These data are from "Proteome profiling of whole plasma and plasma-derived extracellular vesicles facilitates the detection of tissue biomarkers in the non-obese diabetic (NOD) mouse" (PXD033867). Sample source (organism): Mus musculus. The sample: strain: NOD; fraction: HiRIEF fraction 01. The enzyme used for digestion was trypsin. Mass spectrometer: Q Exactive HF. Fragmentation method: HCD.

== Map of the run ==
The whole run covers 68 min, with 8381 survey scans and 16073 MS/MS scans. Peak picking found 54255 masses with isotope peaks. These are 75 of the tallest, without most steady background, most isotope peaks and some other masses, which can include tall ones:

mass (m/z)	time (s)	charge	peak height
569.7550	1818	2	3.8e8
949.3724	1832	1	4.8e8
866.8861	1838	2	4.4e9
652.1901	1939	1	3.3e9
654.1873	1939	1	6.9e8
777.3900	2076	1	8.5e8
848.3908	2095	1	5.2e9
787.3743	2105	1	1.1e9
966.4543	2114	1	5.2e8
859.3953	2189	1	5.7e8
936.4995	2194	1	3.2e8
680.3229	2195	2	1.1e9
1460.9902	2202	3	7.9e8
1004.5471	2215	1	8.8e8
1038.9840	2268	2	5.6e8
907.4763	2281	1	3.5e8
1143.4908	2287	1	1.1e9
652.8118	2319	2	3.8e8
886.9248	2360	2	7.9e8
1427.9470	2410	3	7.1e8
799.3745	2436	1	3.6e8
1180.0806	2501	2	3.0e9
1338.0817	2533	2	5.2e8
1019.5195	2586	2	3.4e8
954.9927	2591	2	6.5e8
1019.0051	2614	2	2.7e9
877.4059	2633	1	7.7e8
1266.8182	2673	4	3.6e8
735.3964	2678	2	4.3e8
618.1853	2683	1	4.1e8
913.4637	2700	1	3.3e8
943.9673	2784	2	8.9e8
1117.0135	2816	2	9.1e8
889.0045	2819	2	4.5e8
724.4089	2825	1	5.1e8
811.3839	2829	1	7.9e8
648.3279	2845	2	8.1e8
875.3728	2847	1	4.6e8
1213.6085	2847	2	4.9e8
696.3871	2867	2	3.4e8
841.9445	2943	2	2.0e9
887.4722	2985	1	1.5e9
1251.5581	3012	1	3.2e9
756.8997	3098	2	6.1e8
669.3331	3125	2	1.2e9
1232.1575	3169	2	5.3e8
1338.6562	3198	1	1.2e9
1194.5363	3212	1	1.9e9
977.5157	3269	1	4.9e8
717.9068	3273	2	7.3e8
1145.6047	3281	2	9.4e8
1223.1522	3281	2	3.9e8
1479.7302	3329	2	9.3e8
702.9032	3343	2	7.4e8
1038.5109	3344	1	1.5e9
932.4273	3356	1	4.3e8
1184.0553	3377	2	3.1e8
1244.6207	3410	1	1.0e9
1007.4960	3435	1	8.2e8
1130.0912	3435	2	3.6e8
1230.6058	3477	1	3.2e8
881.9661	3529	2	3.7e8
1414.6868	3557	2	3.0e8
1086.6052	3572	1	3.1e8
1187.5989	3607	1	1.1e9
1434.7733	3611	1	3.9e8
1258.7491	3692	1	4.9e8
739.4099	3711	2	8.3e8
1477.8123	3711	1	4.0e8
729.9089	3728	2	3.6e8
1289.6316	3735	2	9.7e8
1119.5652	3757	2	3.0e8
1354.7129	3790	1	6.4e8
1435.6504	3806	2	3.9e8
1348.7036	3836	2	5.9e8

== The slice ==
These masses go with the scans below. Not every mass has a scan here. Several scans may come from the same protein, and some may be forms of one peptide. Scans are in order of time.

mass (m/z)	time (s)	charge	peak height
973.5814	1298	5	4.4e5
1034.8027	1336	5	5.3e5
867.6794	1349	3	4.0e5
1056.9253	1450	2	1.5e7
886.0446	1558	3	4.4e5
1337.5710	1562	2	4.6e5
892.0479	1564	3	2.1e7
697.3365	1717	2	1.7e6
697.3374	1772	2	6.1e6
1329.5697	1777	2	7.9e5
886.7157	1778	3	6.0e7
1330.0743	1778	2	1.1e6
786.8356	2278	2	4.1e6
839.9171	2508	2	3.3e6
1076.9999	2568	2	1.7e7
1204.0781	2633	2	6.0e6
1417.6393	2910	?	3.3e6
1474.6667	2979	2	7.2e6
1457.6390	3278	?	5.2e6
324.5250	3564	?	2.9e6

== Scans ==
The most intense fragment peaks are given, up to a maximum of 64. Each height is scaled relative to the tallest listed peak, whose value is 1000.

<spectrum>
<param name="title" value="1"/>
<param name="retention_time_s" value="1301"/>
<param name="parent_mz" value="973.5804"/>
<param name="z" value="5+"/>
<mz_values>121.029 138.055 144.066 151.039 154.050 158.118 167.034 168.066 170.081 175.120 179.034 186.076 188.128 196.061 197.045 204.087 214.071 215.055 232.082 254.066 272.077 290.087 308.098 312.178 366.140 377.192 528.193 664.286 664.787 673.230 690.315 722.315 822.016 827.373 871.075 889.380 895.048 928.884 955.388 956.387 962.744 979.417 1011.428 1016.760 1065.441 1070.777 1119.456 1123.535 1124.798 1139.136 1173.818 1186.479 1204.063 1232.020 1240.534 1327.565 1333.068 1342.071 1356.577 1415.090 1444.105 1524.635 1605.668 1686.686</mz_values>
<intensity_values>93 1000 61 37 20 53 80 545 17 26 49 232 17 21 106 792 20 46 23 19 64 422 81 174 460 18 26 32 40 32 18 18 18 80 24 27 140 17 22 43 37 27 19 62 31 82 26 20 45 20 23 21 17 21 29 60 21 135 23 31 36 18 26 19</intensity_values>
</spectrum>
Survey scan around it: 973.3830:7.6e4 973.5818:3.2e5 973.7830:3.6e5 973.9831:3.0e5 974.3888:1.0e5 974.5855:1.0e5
Peptide candidates: no reliable match

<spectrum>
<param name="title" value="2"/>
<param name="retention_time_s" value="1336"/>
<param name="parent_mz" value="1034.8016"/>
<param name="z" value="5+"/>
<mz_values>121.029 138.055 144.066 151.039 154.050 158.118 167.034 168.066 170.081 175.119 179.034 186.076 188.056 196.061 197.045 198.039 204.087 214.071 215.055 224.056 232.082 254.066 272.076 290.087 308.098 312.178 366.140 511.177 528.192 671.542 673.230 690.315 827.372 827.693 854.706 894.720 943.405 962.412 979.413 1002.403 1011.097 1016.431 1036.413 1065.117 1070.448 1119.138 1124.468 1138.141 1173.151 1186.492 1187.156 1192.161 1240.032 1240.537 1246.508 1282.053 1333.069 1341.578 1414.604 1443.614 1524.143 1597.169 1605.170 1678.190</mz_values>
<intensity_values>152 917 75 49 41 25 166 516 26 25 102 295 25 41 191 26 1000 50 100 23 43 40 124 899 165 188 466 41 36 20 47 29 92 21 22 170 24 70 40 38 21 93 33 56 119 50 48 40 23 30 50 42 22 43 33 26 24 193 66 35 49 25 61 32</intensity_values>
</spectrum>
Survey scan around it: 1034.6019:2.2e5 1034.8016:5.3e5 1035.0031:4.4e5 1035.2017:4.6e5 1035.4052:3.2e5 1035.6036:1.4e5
Peptide candidates: {"[TMT6plex]-DESEHPN[Glycan:HexNAc4Hex5Fuc1NeuGc3]NSFNPC[Carbamidomethyl]SAHDHR with an M+1 precursor": "90%"}
Protein: Insulin-like growth factor-binding protein 4 (Igfbp4, P47879)
Ions assigned: 138.055 is HexNAc fragment, 144.066 is HexNAc fragment, 168.066 is HexNAc-2H2O, 175.119 is y1, 186.076 is HexNAc-H2O, 204.087 is HexNAc, 290.087 is NeuGc-H2O, 308.098 is NeuGc, 312.178 is y2, 366.140 is HexHexNAc, 528.192 is Hex2HexNAc, 690.315 is b4, 827.372 is b5, 894.720 is Y1 3+, 943.405 is Y1+Fuc 3+, 962.412 is Y2 3+, 979.413 is y8, 1011.097 is Y2+Fuc 3+, 1016.431 is Y3 3+, 1070.448 is Y4 3+, 1124.468 is Y5 3+, 1240.032 is Y0 2+, 1240.537 is y10, 1341.578 is Y1 2+, 1414.604 is Y1+Fuc 2+, 1524.143 is Y3 2+, 1605.170 is Y4 2+

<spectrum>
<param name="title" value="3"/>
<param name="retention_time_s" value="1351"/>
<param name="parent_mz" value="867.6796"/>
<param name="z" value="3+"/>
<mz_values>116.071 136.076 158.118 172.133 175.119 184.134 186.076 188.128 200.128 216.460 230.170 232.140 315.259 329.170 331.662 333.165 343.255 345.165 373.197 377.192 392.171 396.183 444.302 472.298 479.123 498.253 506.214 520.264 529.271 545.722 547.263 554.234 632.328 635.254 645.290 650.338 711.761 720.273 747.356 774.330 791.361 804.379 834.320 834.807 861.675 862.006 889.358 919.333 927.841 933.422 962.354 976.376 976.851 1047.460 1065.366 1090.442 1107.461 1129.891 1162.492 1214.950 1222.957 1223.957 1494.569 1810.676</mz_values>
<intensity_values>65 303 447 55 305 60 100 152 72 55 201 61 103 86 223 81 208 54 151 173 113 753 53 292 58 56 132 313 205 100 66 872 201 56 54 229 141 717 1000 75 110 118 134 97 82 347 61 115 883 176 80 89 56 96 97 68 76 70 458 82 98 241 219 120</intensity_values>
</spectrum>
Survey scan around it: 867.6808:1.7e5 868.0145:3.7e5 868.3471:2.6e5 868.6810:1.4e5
Peptide candidates: {"[TMT6plex]-LEC[Carbamidomethyl]N[Deamidated]GENDC[Carbamidomethyl]GDNSDERNC[Carbamidomethyl]GR": "99%"}
Protein: Complement component C6 (C6, E9Q6D8)
Ions assigned: 175.119 is y1, 230.170 is tag ion, 232.140 is y2, 315.259 is a1, 331.662 is y5 2+, 343.255 is b1, 392.171 is y3, 396.183 is y6 2+, 444.302 is a2, 472.298 is b2, 506.214 is y4, 545.722 is y9-NH3 2+, 554.234 is y9 2+, 632.328 is b3, 645.290 is y5-NH3, 711.761 is y12-NH3 2+, 720.273 is y12 2+, 747.356 is b4, 774.330 is y6-NH3, 791.361 is y6, 804.379 is b5, 834.807 is y14 2+, 861.675 is prec-H2O 3+, 862.006 is prec-NH3 3+, 889.358 is y7-NH3, 919.333 is y16-NH3 2+, 927.841 is y16 2+, 933.422 is b6, 1047.460 is b7, 1065.366 is y18 2+, 1090.442 is y9-NH3, 1107.461 is y9, 1129.891 is y19 2+, 1162.492 is b8, 1494.569 is b11, 1810.676 is b14

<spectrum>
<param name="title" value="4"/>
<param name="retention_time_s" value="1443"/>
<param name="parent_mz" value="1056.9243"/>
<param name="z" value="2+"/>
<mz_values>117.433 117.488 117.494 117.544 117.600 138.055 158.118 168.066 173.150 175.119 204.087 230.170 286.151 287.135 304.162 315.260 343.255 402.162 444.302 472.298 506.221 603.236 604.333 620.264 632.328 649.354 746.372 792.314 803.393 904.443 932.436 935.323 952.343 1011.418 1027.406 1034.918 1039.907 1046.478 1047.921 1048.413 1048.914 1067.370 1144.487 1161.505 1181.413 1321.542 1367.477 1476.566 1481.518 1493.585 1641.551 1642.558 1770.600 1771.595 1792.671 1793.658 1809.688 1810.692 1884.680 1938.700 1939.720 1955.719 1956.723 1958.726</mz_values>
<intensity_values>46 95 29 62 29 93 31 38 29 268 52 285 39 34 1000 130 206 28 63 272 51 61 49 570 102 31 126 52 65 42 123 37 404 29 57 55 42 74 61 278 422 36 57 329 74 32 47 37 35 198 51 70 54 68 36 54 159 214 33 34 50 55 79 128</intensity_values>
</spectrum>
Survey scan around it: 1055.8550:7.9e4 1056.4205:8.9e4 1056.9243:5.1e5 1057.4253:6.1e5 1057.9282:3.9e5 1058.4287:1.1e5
Against scan 3, this peptide measures about 488.18 Da lighter. The peaks in common include that scan's b1, b2, b3 and y1.
Peptide candidates: {"[TMT6plex]-LEC[Carbamidomethyl]NGENDC[Carbamidomethyl]GDNSDER": "99%"}
Protein: Complement component C6 (C6, E9Q6D8)
Ions assigned: 175.119 is y1, 230.170 is tag ion, 286.151 is y2-H2O, 287.135 is y2-NH3, 304.162 is y2, 315.260 is a1, 343.255 is b1, 402.162 is y3-NH3, 444.302 is a2, 472.298 is b2, 506.221 is y4, 603.236 is y5-NH3, 604.333 is a3, 620.264 is y5, 632.328 is b3, 746.372 is b4, 792.314 is y7, 803.393 is b5, 904.443 is a6, 932.436 is b6, 935.323 is y8-NH3, 952.343 is y8, 1046.478 is b7, 1047.921 is prec-H2O 2+, 1048.413 is prec-NH3 2+, 1048.914 is prec-NH3 2+ iso1, 1067.370 is y9, 1144.487 is b8-NH3, 1161.505 is b8, 1181.413 is y10, 1321.542 is b9, 1367.477 is y12, 1476.566 is b11-NH3, 1481.518 is y13, 1493.585 is b11, 1641.551 is y14, 1642.558 is y14 iso1, 1770.600 is y15, 1771.595 is y15 iso1, 1792.671 is b14-NH3, 1809.688 is b14, 1810.692 is b14 iso1

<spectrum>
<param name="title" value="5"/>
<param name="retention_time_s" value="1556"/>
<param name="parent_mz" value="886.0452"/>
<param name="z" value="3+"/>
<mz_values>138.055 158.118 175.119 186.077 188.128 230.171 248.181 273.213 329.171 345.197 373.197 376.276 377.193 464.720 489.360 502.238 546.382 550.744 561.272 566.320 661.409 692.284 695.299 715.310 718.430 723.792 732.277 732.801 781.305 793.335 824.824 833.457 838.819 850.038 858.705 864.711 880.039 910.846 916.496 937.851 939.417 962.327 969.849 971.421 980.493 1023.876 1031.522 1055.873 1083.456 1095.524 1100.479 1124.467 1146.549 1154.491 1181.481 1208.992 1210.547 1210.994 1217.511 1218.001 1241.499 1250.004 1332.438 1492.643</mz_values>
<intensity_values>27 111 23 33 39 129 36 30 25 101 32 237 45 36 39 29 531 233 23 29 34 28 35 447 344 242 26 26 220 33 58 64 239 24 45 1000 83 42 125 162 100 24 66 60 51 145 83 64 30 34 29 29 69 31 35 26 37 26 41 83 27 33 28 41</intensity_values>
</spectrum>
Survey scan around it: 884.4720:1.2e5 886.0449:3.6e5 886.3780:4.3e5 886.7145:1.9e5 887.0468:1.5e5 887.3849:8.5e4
Peptide candidates: {"[TMT6plex]-DTDGD[Dehydrated]GRGDAC[Carbamidomethyl]DDDM[Oxidation]DGDGIK[TMT6plex]": "85%"}
Protein: Thrombospondin-4 (Thbs4, Q9Z1T2)
Ions assigned: 230.171 is tag ion, 345.197 is b1, 376.276 is y1, 464.720 is b7 2+, 489.360 is y2, 546.382 is y3, 550.744 is b9 2+, 561.272 is b3, 661.409 is y4, 715.310 is b5, 718.430 is y5, 723.792 is b12 2+, 781.305 is b13 2+, 833.457 is y6, 838.819 is b14 2+, 864.711 is prec-CH4SO 3+, 880.039 is prec-H2O 3+, 916.496 is y7-CH4SO, 969.849 is b16 2+, 980.493 is y7, 1031.522 is y8-CH4SO, 1055.873 is b18 2+, 1083.456 is b9-NH3, 1095.524 is y8, 1100.479 is b9, 1146.549 is y9-CH4SO, 1154.491 is b10-NH3, 1210.547 is y9, 1492.643 is y12-CH4SO

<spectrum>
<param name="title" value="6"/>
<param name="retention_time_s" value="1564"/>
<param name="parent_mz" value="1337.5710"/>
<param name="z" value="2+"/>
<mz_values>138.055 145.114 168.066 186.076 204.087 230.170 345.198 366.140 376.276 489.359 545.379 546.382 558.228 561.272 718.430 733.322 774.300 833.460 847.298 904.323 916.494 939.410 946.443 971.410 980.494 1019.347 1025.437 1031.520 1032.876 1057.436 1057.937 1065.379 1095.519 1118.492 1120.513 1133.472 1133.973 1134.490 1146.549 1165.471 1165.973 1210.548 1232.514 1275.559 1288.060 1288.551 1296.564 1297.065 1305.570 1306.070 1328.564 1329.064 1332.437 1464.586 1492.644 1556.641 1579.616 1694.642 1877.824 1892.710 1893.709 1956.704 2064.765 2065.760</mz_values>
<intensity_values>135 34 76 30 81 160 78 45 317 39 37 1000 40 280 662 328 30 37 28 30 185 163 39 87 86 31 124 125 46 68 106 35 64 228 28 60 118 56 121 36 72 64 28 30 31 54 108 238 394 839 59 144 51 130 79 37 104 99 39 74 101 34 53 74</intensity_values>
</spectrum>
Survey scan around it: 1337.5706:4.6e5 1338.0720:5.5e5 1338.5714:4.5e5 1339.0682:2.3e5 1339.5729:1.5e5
Compared with scan 5, this peptide measures about 18.01 Da heavier. Recurring here: that scan's y1, y2, y3, y5, y6, y7, y8 and y9. Shifted by that mass: scan 5's b5 to 733.322, b9 to 1118.492.
Peptide candidates: {"[TMT6plex]-DTDGDGRGDAC[Carbamidomethyl]DDDM[Oxidation]DGDGIK[TMT6plex]": "99%"}
Protein: Thrombospondin-4 (Thbs4, Q9Z1T2)
Ions assigned: 230.170 is tag ion, 345.198 is b1, 376.276 is y1, 489.359 is y2, 546.382 is y3, 561.272 is b3, 718.430 is y5, 733.322 is b5, 833.460 is y6, 916.494 is y7-CH4SO, 939.410 is y16-CH4SO 2+, 946.443 is b7, 971.410 is y16 2+, 980.494 is y7, 1025.437 is y18-CH4SO 2+, 1031.520 is y8-CH4SO, 1057.436 is y18 2+, 1057.937 is y18 2+ iso1, 1095.519 is y8, 1118.492 is b9, 1133.472 is y20-CH4SO 2+, 1133.973 is y20-CH4SO 2+ iso1, 1146.549 is y9-CH4SO, 1165.471 is y20 2+, 1165.973 is y20 2+ iso1, 1210.548 is y9, 1305.570 is prec-CH4SO 2+, 1306.070 is prec-CH4SO 2+ iso1, 1328.564 is prec-H2O 2+, 1329.064 is prec-NH3 2+, 1464.586 is b12, 1492.644 is y12-CH4SO, 1556.641 is y12, 1579.616 is b13, 1694.642 is b14, 1877.824 is y16-CH4SO, 1892.710 is b16-CH4SO, 1893.709 is b16-CH4SO iso1, 1956.704 is b16, 2064.765 is b18-CH4SO, 2065.760 is b18-CH4SO iso1

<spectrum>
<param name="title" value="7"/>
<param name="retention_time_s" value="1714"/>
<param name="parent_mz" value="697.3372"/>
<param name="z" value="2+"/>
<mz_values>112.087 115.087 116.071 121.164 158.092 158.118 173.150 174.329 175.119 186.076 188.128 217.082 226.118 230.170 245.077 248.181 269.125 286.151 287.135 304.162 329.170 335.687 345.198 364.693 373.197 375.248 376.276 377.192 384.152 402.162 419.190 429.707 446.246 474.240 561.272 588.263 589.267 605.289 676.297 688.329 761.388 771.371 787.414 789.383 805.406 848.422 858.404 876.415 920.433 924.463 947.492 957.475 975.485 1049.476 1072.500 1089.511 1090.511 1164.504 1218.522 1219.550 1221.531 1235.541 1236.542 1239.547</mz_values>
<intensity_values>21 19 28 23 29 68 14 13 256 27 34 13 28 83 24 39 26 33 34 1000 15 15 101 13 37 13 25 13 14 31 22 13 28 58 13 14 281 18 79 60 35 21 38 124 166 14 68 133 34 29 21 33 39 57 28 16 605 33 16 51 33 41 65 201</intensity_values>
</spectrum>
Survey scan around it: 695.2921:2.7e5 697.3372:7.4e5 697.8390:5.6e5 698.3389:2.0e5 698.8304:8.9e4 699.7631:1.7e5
Peptide candidates: {"[TMT6plex]-N[Deamidated]EDSLSVDER": "99%"}
Protein: Complement component C6 (C6, E9Q6D8)
Ions assigned: 112.087 is imm(R-NH3), 158.092 is y1-NH3, 175.119 is y1, 217.082 is ED-CO internal, 230.170 is tag ion, 245.077 is ED internal, 286.151 is y2-H2O, 287.135 is y2-NH3, 304.162 is y2, 345.198 is b1, 402.162 is y3-NH3, 419.190 is y3, 446.246 is a2, 474.240 is b2, 561.272 is a3, 588.263 is y5-NH3, 589.267 is b3, 605.289 is y5, 676.297 is b4, 688.329 is prec-H2O 2+, 761.388 is a5, 771.371 is b5-H2O, 789.383 is b5, 805.406 is y7, 848.422 is a6, 858.404 is b6-H2O, 876.415 is b6, 920.433 is y8, 947.492 is a7, 957.475 is b7-H2O, 975.485 is b7, 1049.476 is y9, 1072.500 is b8-H2O, 1090.511 is b8, 1219.550 is b9

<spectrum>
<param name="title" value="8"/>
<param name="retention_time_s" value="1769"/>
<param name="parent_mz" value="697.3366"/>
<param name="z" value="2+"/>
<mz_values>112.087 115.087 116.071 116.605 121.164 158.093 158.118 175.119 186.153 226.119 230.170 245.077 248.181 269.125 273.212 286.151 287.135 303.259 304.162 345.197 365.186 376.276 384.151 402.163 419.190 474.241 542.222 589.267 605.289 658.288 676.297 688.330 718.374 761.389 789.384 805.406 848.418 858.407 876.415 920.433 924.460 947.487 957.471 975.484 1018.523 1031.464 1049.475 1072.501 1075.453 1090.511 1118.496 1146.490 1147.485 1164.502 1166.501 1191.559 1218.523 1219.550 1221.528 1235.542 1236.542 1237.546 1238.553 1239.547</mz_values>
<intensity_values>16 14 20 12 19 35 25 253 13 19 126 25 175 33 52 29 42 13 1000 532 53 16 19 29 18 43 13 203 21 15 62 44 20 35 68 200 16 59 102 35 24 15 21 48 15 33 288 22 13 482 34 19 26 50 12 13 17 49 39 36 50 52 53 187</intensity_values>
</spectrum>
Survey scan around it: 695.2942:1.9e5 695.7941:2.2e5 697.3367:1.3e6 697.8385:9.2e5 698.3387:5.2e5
Same precursor as scan 7. Shared peaks include scan 7's b9, y1, y2, y3, y5, y7, y8 and y9.
Peptide candidates: {"[TMT6plex]-N[Deamidated]EDSLSVDER": "99%"}
Protein: Complement component C6 (C6, E9Q6D8)
Ions assigned: 112.087 is imm(R-NH3), 158.093 is y1-NH3, 175.119 is y1, 230.170 is tag ion, 245.077 is ED internal, 286.151 is y2-H2O, 287.135 is y2-NH3, 304.162 is y2, 345.197 is b1, 402.163 is y3-NH3, 419.190 is y3, 474.241 is b2, 589.267 is b3, 605.289 is y5, 658.288 is b4-H2O, 676.297 is b4, 688.330 is prec-H2O 2+, 718.374 is y6, 761.389 is a5, 789.384 is b5, 805.406 is y7, 848.418 is a6, 858.407 is b6-H2O, 876.415 is b6, 920.433 is y8, 947.487 is a7, 957.471 is b7-H2O, 975.484 is b7, 1031.464 is y9-H2O, 1049.475 is y9, 1072.501 is b8-H2O, 1090.511 is b8, 1191.559 is a9, 1219.550 is b9

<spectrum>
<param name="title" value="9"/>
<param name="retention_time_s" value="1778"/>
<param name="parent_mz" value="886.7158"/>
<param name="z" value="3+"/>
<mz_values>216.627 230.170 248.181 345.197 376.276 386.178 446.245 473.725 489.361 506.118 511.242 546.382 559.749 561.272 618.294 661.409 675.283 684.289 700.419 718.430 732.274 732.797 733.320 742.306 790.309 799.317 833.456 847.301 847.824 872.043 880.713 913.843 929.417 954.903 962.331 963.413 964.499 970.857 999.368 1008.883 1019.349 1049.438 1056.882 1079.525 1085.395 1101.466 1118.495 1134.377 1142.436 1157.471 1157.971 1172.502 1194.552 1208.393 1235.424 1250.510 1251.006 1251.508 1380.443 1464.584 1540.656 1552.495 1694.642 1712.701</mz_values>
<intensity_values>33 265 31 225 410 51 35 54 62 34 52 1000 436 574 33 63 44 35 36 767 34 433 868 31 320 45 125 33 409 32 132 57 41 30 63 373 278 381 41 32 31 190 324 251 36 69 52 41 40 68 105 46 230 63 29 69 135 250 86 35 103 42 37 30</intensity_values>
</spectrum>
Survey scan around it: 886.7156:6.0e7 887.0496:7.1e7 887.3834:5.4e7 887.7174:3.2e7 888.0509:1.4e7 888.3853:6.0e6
Against scan 6, the neutral mass is about 16.00 Da lighter. Shared peaks include that scan's b9, b12, b14, y1, y2, y3, y5 and y6. Moved by the same mass, divided by the ion's charge: that scan's y7 to 964.499, y8 to 1079.525, y9 to 1194.552, y12 to 1540.656, y16 2+ to 963.413.
Peptide candidates: {"[TMT6plex]-DTDGDGRGDAC[Carbamidomethyl]DDDMDGDGIK[TMT6plex]": "99%"}
Protein: Thrombospondin-4 (Thbs4, Q9Z1T2)
Ions assigned: 230.170 is tag ion, 345.197 is b1, 376.276 is y1, 386.178 is GDGR internal, 446.245 is b2, 473.725 is b7 2+, 489.361 is y2, 506.118 is C[Carbamidomethyl]DDD internal, 546.382 is y3, 559.749 is b9 2+, 561.272 is b3, 618.294 is b4, 661.409 is y4, 675.283 is b11 2+, 700.419 is y5-H2O, 718.430 is y5, 732.797 is b12 2+, 733.320 is b5, 790.309 is b13 2+, 833.456 is y6, 847.824 is b14 2+, 880.713 is prec-H2O 3+, 929.417 is b7-NH3, 954.903 is y16-NH3 2+, 963.413 is y16 2+, 964.499 is y7, 970.857 is b16 2+, 999.368 is b17 2+, 1049.438 is y18 2+, 1056.882 is b18 2+, 1079.525 is y8, 1085.395 is b19 2+, 1101.466 is b9-NH3, 1118.495 is b9, 1157.471 is y20 2+, 1157.971 is y20 2+ iso1, 1172.502 is b10-NH3, 1194.552 is y9, 1464.584 is b12, 1540.656 is y12, 1694.642 is b14, 1712.701 is y14

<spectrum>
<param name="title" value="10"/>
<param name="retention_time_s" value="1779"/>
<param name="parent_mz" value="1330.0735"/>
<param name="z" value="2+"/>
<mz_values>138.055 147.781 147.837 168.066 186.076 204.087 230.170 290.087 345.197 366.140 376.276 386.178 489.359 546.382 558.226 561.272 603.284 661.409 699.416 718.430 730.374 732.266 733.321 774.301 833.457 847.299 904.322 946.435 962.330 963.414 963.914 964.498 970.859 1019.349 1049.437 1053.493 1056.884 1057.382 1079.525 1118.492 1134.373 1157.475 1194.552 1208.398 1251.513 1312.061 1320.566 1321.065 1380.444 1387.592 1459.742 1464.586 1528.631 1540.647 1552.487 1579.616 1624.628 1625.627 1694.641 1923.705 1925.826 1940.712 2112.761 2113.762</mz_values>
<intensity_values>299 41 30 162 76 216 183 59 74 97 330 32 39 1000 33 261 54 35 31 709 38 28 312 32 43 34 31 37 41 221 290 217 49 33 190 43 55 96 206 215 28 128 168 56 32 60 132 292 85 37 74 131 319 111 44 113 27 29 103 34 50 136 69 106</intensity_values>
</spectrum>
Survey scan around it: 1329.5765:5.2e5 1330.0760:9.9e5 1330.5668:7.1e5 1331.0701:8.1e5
Peptide candidates: {"[TMT6plex]-DTDGDGRGDAC[Carbamidomethyl]DDDMDGDGIK[TMT6plex] with an M+1 precursor": "99%"}
Protein: Thrombospondin-4 (Thbs4, Q9Z1T2)
Ions assigned: 230.170 is tag ion, 345.197 is b1, 376.276 is y1, 386.178 is GDGR internal, 489.359 is y2, 546.382 is y3, 561.272 is b3, 661.409 is y4, 718.430 is y5, 733.321 is b5, 833.457 is y6, 946.435 is b7, 963.414 is y16 2+, 963.914 is y16 2+ iso1, 964.498 is y7, 970.859 is b16 2+, 1049.437 is y18 2+, 1056.884 is b18 2+, 1057.382 is b18 2+ iso1, 1079.525 is y8, 1118.492 is b9, 1157.475 is y20 2+, 1194.552 is y9, 1320.566 is prec-H2O 2+, 1321.065 is prec-NH3 2+, 1464.586 is b12, 1540.647 is y12, 1579.616 is b13, 1694.641 is b14, 1925.826 is y16, 1940.712 is b16, 2112.761 is b18, 2113.762 is b18 iso1

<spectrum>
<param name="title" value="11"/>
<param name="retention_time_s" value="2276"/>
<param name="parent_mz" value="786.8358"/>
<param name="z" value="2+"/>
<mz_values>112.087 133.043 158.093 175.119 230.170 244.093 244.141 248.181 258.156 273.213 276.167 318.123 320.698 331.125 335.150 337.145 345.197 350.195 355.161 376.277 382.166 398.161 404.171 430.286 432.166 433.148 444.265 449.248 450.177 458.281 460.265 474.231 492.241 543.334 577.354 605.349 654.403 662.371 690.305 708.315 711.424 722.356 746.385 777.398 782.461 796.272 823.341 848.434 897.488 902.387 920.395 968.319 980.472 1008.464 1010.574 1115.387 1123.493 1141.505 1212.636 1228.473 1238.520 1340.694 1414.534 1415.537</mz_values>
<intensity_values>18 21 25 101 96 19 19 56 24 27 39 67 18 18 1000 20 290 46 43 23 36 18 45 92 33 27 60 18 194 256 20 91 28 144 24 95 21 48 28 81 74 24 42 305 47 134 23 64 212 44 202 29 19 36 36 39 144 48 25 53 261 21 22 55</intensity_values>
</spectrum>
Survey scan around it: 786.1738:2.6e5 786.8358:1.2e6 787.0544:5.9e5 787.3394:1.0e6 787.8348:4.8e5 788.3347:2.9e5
Peptide candidates: {"[TMT6plex]-DIFGDAC[Carbamidomethyl]DN[Deamidated]C[Carbamidomethyl]R": "99%"}
Protein: Thrombospondin-4 (Thbs4, Q9Z1T2)
Ions assigned: 112.087 is imm(R-NH3), 133.043 is imm(C(cam)), 158.093 is y1-NH3, 175.119 is y1, 230.170 is tag ion, 244.093 is GDA internal, 318.123 is y2-NH3, 335.150 is y2, 345.197 is b1, 430.286 is a2, 432.166 is y3-H2O, 433.148 is y3-NH3, 450.177 is y3, 458.281 is b2, 577.354 is a3, 605.349 is b3, 662.371 is b4, 777.398 is b5, 796.272 is y6, 848.434 is b6, 968.319 is y8, 980.472 is a7, 1008.464 is b7, 1115.387 is y9, 1123.493 is b8, 1228.473 is y10, 1238.520 is b9

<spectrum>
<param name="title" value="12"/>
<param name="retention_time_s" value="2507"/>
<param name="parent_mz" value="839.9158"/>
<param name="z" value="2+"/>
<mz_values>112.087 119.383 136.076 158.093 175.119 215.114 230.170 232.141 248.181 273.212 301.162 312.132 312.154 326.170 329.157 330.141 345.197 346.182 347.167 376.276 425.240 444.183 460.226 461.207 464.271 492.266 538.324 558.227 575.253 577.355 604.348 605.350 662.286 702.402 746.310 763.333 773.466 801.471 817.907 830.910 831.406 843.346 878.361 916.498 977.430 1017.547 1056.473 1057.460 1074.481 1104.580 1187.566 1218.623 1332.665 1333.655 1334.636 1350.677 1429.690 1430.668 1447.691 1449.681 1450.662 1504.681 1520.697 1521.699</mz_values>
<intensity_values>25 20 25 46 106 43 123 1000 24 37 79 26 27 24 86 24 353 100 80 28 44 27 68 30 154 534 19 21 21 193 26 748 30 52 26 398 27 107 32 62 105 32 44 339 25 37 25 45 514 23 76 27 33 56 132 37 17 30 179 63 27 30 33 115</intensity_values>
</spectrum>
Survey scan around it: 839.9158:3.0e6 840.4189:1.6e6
Peptide candidates: {"[TMT6plex]-DFLPVDTSNNN[Deamidated]GR": "99%"}
Protein: Receptor-type tyrosine-protein phosphatase delta (Ptprd, Q64487)
Ions assigned: 112.087 is imm(R-NH3), 158.093 is y1-NH3, 175.119 is y1, 215.114 is y2-NH3, 230.170 is tag ion, 232.141 is y2, 312.154 is PVD internal, 329.157 is y3-H2O, 330.141 is y3-NH3, 345.197 is b1, 347.167 is y3, 425.240 is LPVD internal, 444.183 is y4-NH3, 461.207 is y4, 464.271 is a2, 492.266 is b2, 558.227 is y5-NH3, 575.253 is y5, 577.355 is a3, 605.350 is b3, 662.286 is y6, 702.402 is b4, 746.310 is y7-NH3, 763.333 is y7, 801.471 is b5, 830.910 is prec-H2O 2+, 831.406 is prec-NH3 2+, 878.361 is y8, 916.498 is b6, 977.430 is y9, 1017.547 is b7, 1056.473 is y10-H2O, 1057.460 is y10-NH3, 1074.481 is y10, 1104.580 is b8, 1187.566 is y11, 1218.623 is b9, 1332.665 is b10, 1334.636 is y12, 1429.690 is b11-H2O, 1430.668 is b11-NH3, 1447.691 is b11

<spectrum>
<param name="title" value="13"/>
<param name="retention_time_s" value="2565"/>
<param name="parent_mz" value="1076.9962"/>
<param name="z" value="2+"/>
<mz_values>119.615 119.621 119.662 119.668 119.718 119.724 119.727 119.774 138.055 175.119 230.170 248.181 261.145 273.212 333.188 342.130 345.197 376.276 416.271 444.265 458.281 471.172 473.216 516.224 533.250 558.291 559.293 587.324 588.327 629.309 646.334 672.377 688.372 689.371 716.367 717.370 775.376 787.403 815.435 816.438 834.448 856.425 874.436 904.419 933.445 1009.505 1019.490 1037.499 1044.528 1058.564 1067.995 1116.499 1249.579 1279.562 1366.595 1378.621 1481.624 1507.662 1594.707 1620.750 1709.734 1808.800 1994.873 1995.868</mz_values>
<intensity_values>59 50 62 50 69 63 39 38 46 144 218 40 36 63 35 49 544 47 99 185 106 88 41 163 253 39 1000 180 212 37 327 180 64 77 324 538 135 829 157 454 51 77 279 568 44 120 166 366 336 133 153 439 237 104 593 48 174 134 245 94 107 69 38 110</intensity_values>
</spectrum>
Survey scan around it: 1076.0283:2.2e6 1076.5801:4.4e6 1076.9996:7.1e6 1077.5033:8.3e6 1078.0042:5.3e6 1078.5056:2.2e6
Peptide candidates: {"[TMT6plex]-DVDIDSYPDEELPCSAR": "99%"}
Protein: Thrombospondin-4 (Thbs4, Q9Z1T2)
Ions assigned: 175.119 is y1, 230.170 is tag ion, 333.188 is y3, 342.130 is PDE internal, 345.197 is b1, 416.271 is a2, 444.265 is b2, 471.172 is PDEE internal, 516.224 is y5-NH3, 533.250 is y5, 559.293 is b3, 629.309 is y6-NH3, 646.334 is y6, 672.377 is b4, 775.376 is y7, 787.403 is b5, 856.425 is b6-H2O, 874.436 is b6, 904.419 is y8, 1009.505 is a7, 1019.490 is b7-H2O, 1037.499 is b7, 1067.995 is prec-H2O 2+, 1116.499 is y10, 1249.579 is b9, 1279.562 is y11, 1366.595 is y12, 1378.621 is b10, 1481.624 is y13, 1507.662 is b11, 1594.707 is y14, 1620.750 is b12, 1709.734 is y15, 1808.800 is y16

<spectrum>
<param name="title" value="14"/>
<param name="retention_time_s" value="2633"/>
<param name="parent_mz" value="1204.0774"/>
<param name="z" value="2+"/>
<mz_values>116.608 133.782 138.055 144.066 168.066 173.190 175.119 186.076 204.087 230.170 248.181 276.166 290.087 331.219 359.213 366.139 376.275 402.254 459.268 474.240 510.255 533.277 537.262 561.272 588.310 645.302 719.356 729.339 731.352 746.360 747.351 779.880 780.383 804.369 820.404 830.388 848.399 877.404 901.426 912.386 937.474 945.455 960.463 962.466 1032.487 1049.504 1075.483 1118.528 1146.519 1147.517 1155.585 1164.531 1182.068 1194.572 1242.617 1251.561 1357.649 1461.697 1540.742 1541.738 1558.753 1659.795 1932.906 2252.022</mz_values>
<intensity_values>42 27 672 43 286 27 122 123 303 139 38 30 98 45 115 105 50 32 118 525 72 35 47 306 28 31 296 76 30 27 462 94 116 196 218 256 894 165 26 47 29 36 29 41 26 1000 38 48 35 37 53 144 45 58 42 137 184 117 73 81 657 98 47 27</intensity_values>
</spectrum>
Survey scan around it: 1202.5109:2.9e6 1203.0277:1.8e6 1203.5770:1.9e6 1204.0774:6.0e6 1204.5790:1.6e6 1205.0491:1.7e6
Peptide candidates: {"[TMT6plex]-EDSWTPPISN[Deamidated]SLTC[Carbamidomethyl]EQGVR with an M+1 precursor": "90%"}
Protein: a variant or close relative of Complement component C6 (C6, E9Q6D8)
Ions assigned: 175.119 is y1, 230.170 is tag ion, 331.219 is a1, 359.213 is b1, 459.268 is y4, 474.240 is b2, 510.255 is PPISN[Deamidated] internal, 533.277 is a3, 561.272 is b3, 588.310 is y5, 719.356 is a4, 729.339 is b4-H2O, 731.352 is y13 2+, 747.351 is b4, 779.880 is y14 2+, 780.383 is y14 2+ iso1, 820.404 is a5, 848.399 is b5, 945.455 is b6, 962.466 is y8, 1049.504 is y9, 1146.519 is y10-H2O, 1147.517 is y10-H2O iso1, 1155.585 is b8, 1164.531 is y10, 1194.572 is prec-H2O 2+, 1242.617 is b9, 1251.561 is y11, 1357.649 is b10, 1461.697 is y13, 1540.742 is b12-NH3, 1541.738 is y14-NH3, 1558.753 is y14, 1659.795 is y15, 1932.906 is y17

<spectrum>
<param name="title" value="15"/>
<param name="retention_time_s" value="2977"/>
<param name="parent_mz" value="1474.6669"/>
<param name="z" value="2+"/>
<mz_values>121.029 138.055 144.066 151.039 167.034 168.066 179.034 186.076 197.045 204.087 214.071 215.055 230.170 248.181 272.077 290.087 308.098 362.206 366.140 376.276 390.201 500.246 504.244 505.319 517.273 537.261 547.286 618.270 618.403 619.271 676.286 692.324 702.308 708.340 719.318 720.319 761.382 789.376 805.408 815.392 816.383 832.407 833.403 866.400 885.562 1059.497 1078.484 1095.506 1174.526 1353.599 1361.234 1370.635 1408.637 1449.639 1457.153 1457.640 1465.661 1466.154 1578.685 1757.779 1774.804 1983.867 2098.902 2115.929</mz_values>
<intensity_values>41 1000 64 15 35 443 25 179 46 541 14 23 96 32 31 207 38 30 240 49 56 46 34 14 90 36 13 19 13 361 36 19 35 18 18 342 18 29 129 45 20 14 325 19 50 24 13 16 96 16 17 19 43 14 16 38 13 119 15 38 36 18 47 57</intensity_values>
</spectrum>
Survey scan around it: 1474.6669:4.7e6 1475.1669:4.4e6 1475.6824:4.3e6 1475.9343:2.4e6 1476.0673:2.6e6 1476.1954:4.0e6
Peptide candidates: {"[TMT6plex]-C[Carbamidomethyl]NDTIPEDFQEFQTQSFDRLDN": "99%"}
Protein: Thrombospondin-4 (Thbs4, Q9Z1T2)
Ions assigned: 230.170 is tag ion, 362.206 is a1, 390.201 is b1, 500.246 is y4-NH3, 504.244 is b2, 517.273 is y4, 619.271 is b3, 692.324 is a4, 702.308 is b4-H2O, 720.319 is b4, 805.408 is a5, 815.392 is b5-H2O, 816.383 is b5-NH3, 833.403 is b5, 866.400 is y7, 1059.497 is b7, 1078.484 is y9-NH3, 1095.506 is y9, 1174.526 is b8, 1353.599 is y11-NH3, 1370.635 is y11, 1408.637 is b21 2+, 1465.661 is prec-H2O 2+, 1466.154 is prec-NH3 2+, 1578.685 is b11, 1757.779 is y14-NH3, 1774.804 is y14, 2098.902 is y17-NH3, 2115.929 is y17

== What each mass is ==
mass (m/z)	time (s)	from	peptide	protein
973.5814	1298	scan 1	unknown	-
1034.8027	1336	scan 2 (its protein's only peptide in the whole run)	[TMT6plex]-DESEHPN[Glycan:HexNAc4Hex5Fuc1NeuGc3]NSFNPC[Carbamidomethyl]SAHDHR with an M+1 precursor	Igfbp4 (rests on one peptide)
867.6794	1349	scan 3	[TMT6plex]-LEC[Carbamidomethyl]N[Deamidated]GENDC[Carbamidomethyl]GDNSDERNC[Carbamidomethyl]GR	C6
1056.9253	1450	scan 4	[TMT6plex]-LEC[Carbamidomethyl]NGENDC[Carbamidomethyl]GDNSDER	C6
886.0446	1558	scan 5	[TMT6plex]-DTDGD[Dehydrated]GRGDAC[Carbamidomethyl]DDDM[Oxidation]DGDGIK[TMT6plex]	Thbs4
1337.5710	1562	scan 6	[TMT6plex]-DTDGDGRGDAC[Carbamidomethyl]DDDM[Oxidation]DGDGIK[TMT6plex]	Thbs4
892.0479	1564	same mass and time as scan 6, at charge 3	[TMT6plex]-DTDGDGRGDAC[Carbamidomethyl]DDDM[Oxidation]DGDGIK[TMT6plex]	Thbs4
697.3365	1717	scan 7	[TMT6plex]-N[Deamidated]EDSLSVDER	C6
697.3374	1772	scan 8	[TMT6plex]-N[Deamidated]EDSLSVDER	C6
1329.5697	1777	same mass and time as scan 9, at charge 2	[TMT6plex]-DTDGDGRGDAC[Carbamidomethyl]DDDMDGDGIK[TMT6plex]	Thbs4
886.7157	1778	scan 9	[TMT6plex]-DTDGDGRGDAC[Carbamidomethyl]DDDMDGDGIK[TMT6plex]	Thbs4
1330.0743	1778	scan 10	[TMT6plex]-DTDGDGRGDAC[Carbamidomethyl]DDDMDGDGIK[TMT6plex] with an M+1 precursor	Thbs4
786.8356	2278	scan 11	[TMT6plex]-DIFGDAC[Carbamidomethyl]DN[Deamidated]C[Carbamidomethyl]R	Thbs4
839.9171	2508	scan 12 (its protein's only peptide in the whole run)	[TMT6plex]-DFLPVDTSNNN[Deamidated]GR	Ptprd (rests on one peptide)
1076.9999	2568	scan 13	[TMT6plex]-DVDIDSYPDEELPCSAR	Thbs4
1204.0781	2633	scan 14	[TMT6plex]-EDSWTPPISN[Deamidated]SLTC[Carbamidomethyl]EQGVR with an M+1 precursor	a variant or close relative of C6
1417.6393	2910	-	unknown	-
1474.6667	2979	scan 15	[TMT6plex]-C[Carbamidomethyl]NDTIPEDFQEFQTQSFDRLDN	Thbs4
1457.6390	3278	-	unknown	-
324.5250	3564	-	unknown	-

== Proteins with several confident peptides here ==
- Scans 3, 4, 7, 8 and 14: 4 peptides of Complement component C6 (C6, E9Q6D8) or of its close relatives.
- Scans 5, 6, 9, 10, 11, 13 and 15: 4 peptides of Thrombospondin-4 (Thbs4, Q9Z1T2). These scans cover residues 466-482, 539-549, 558-578 and 942-963 of its 963 residues.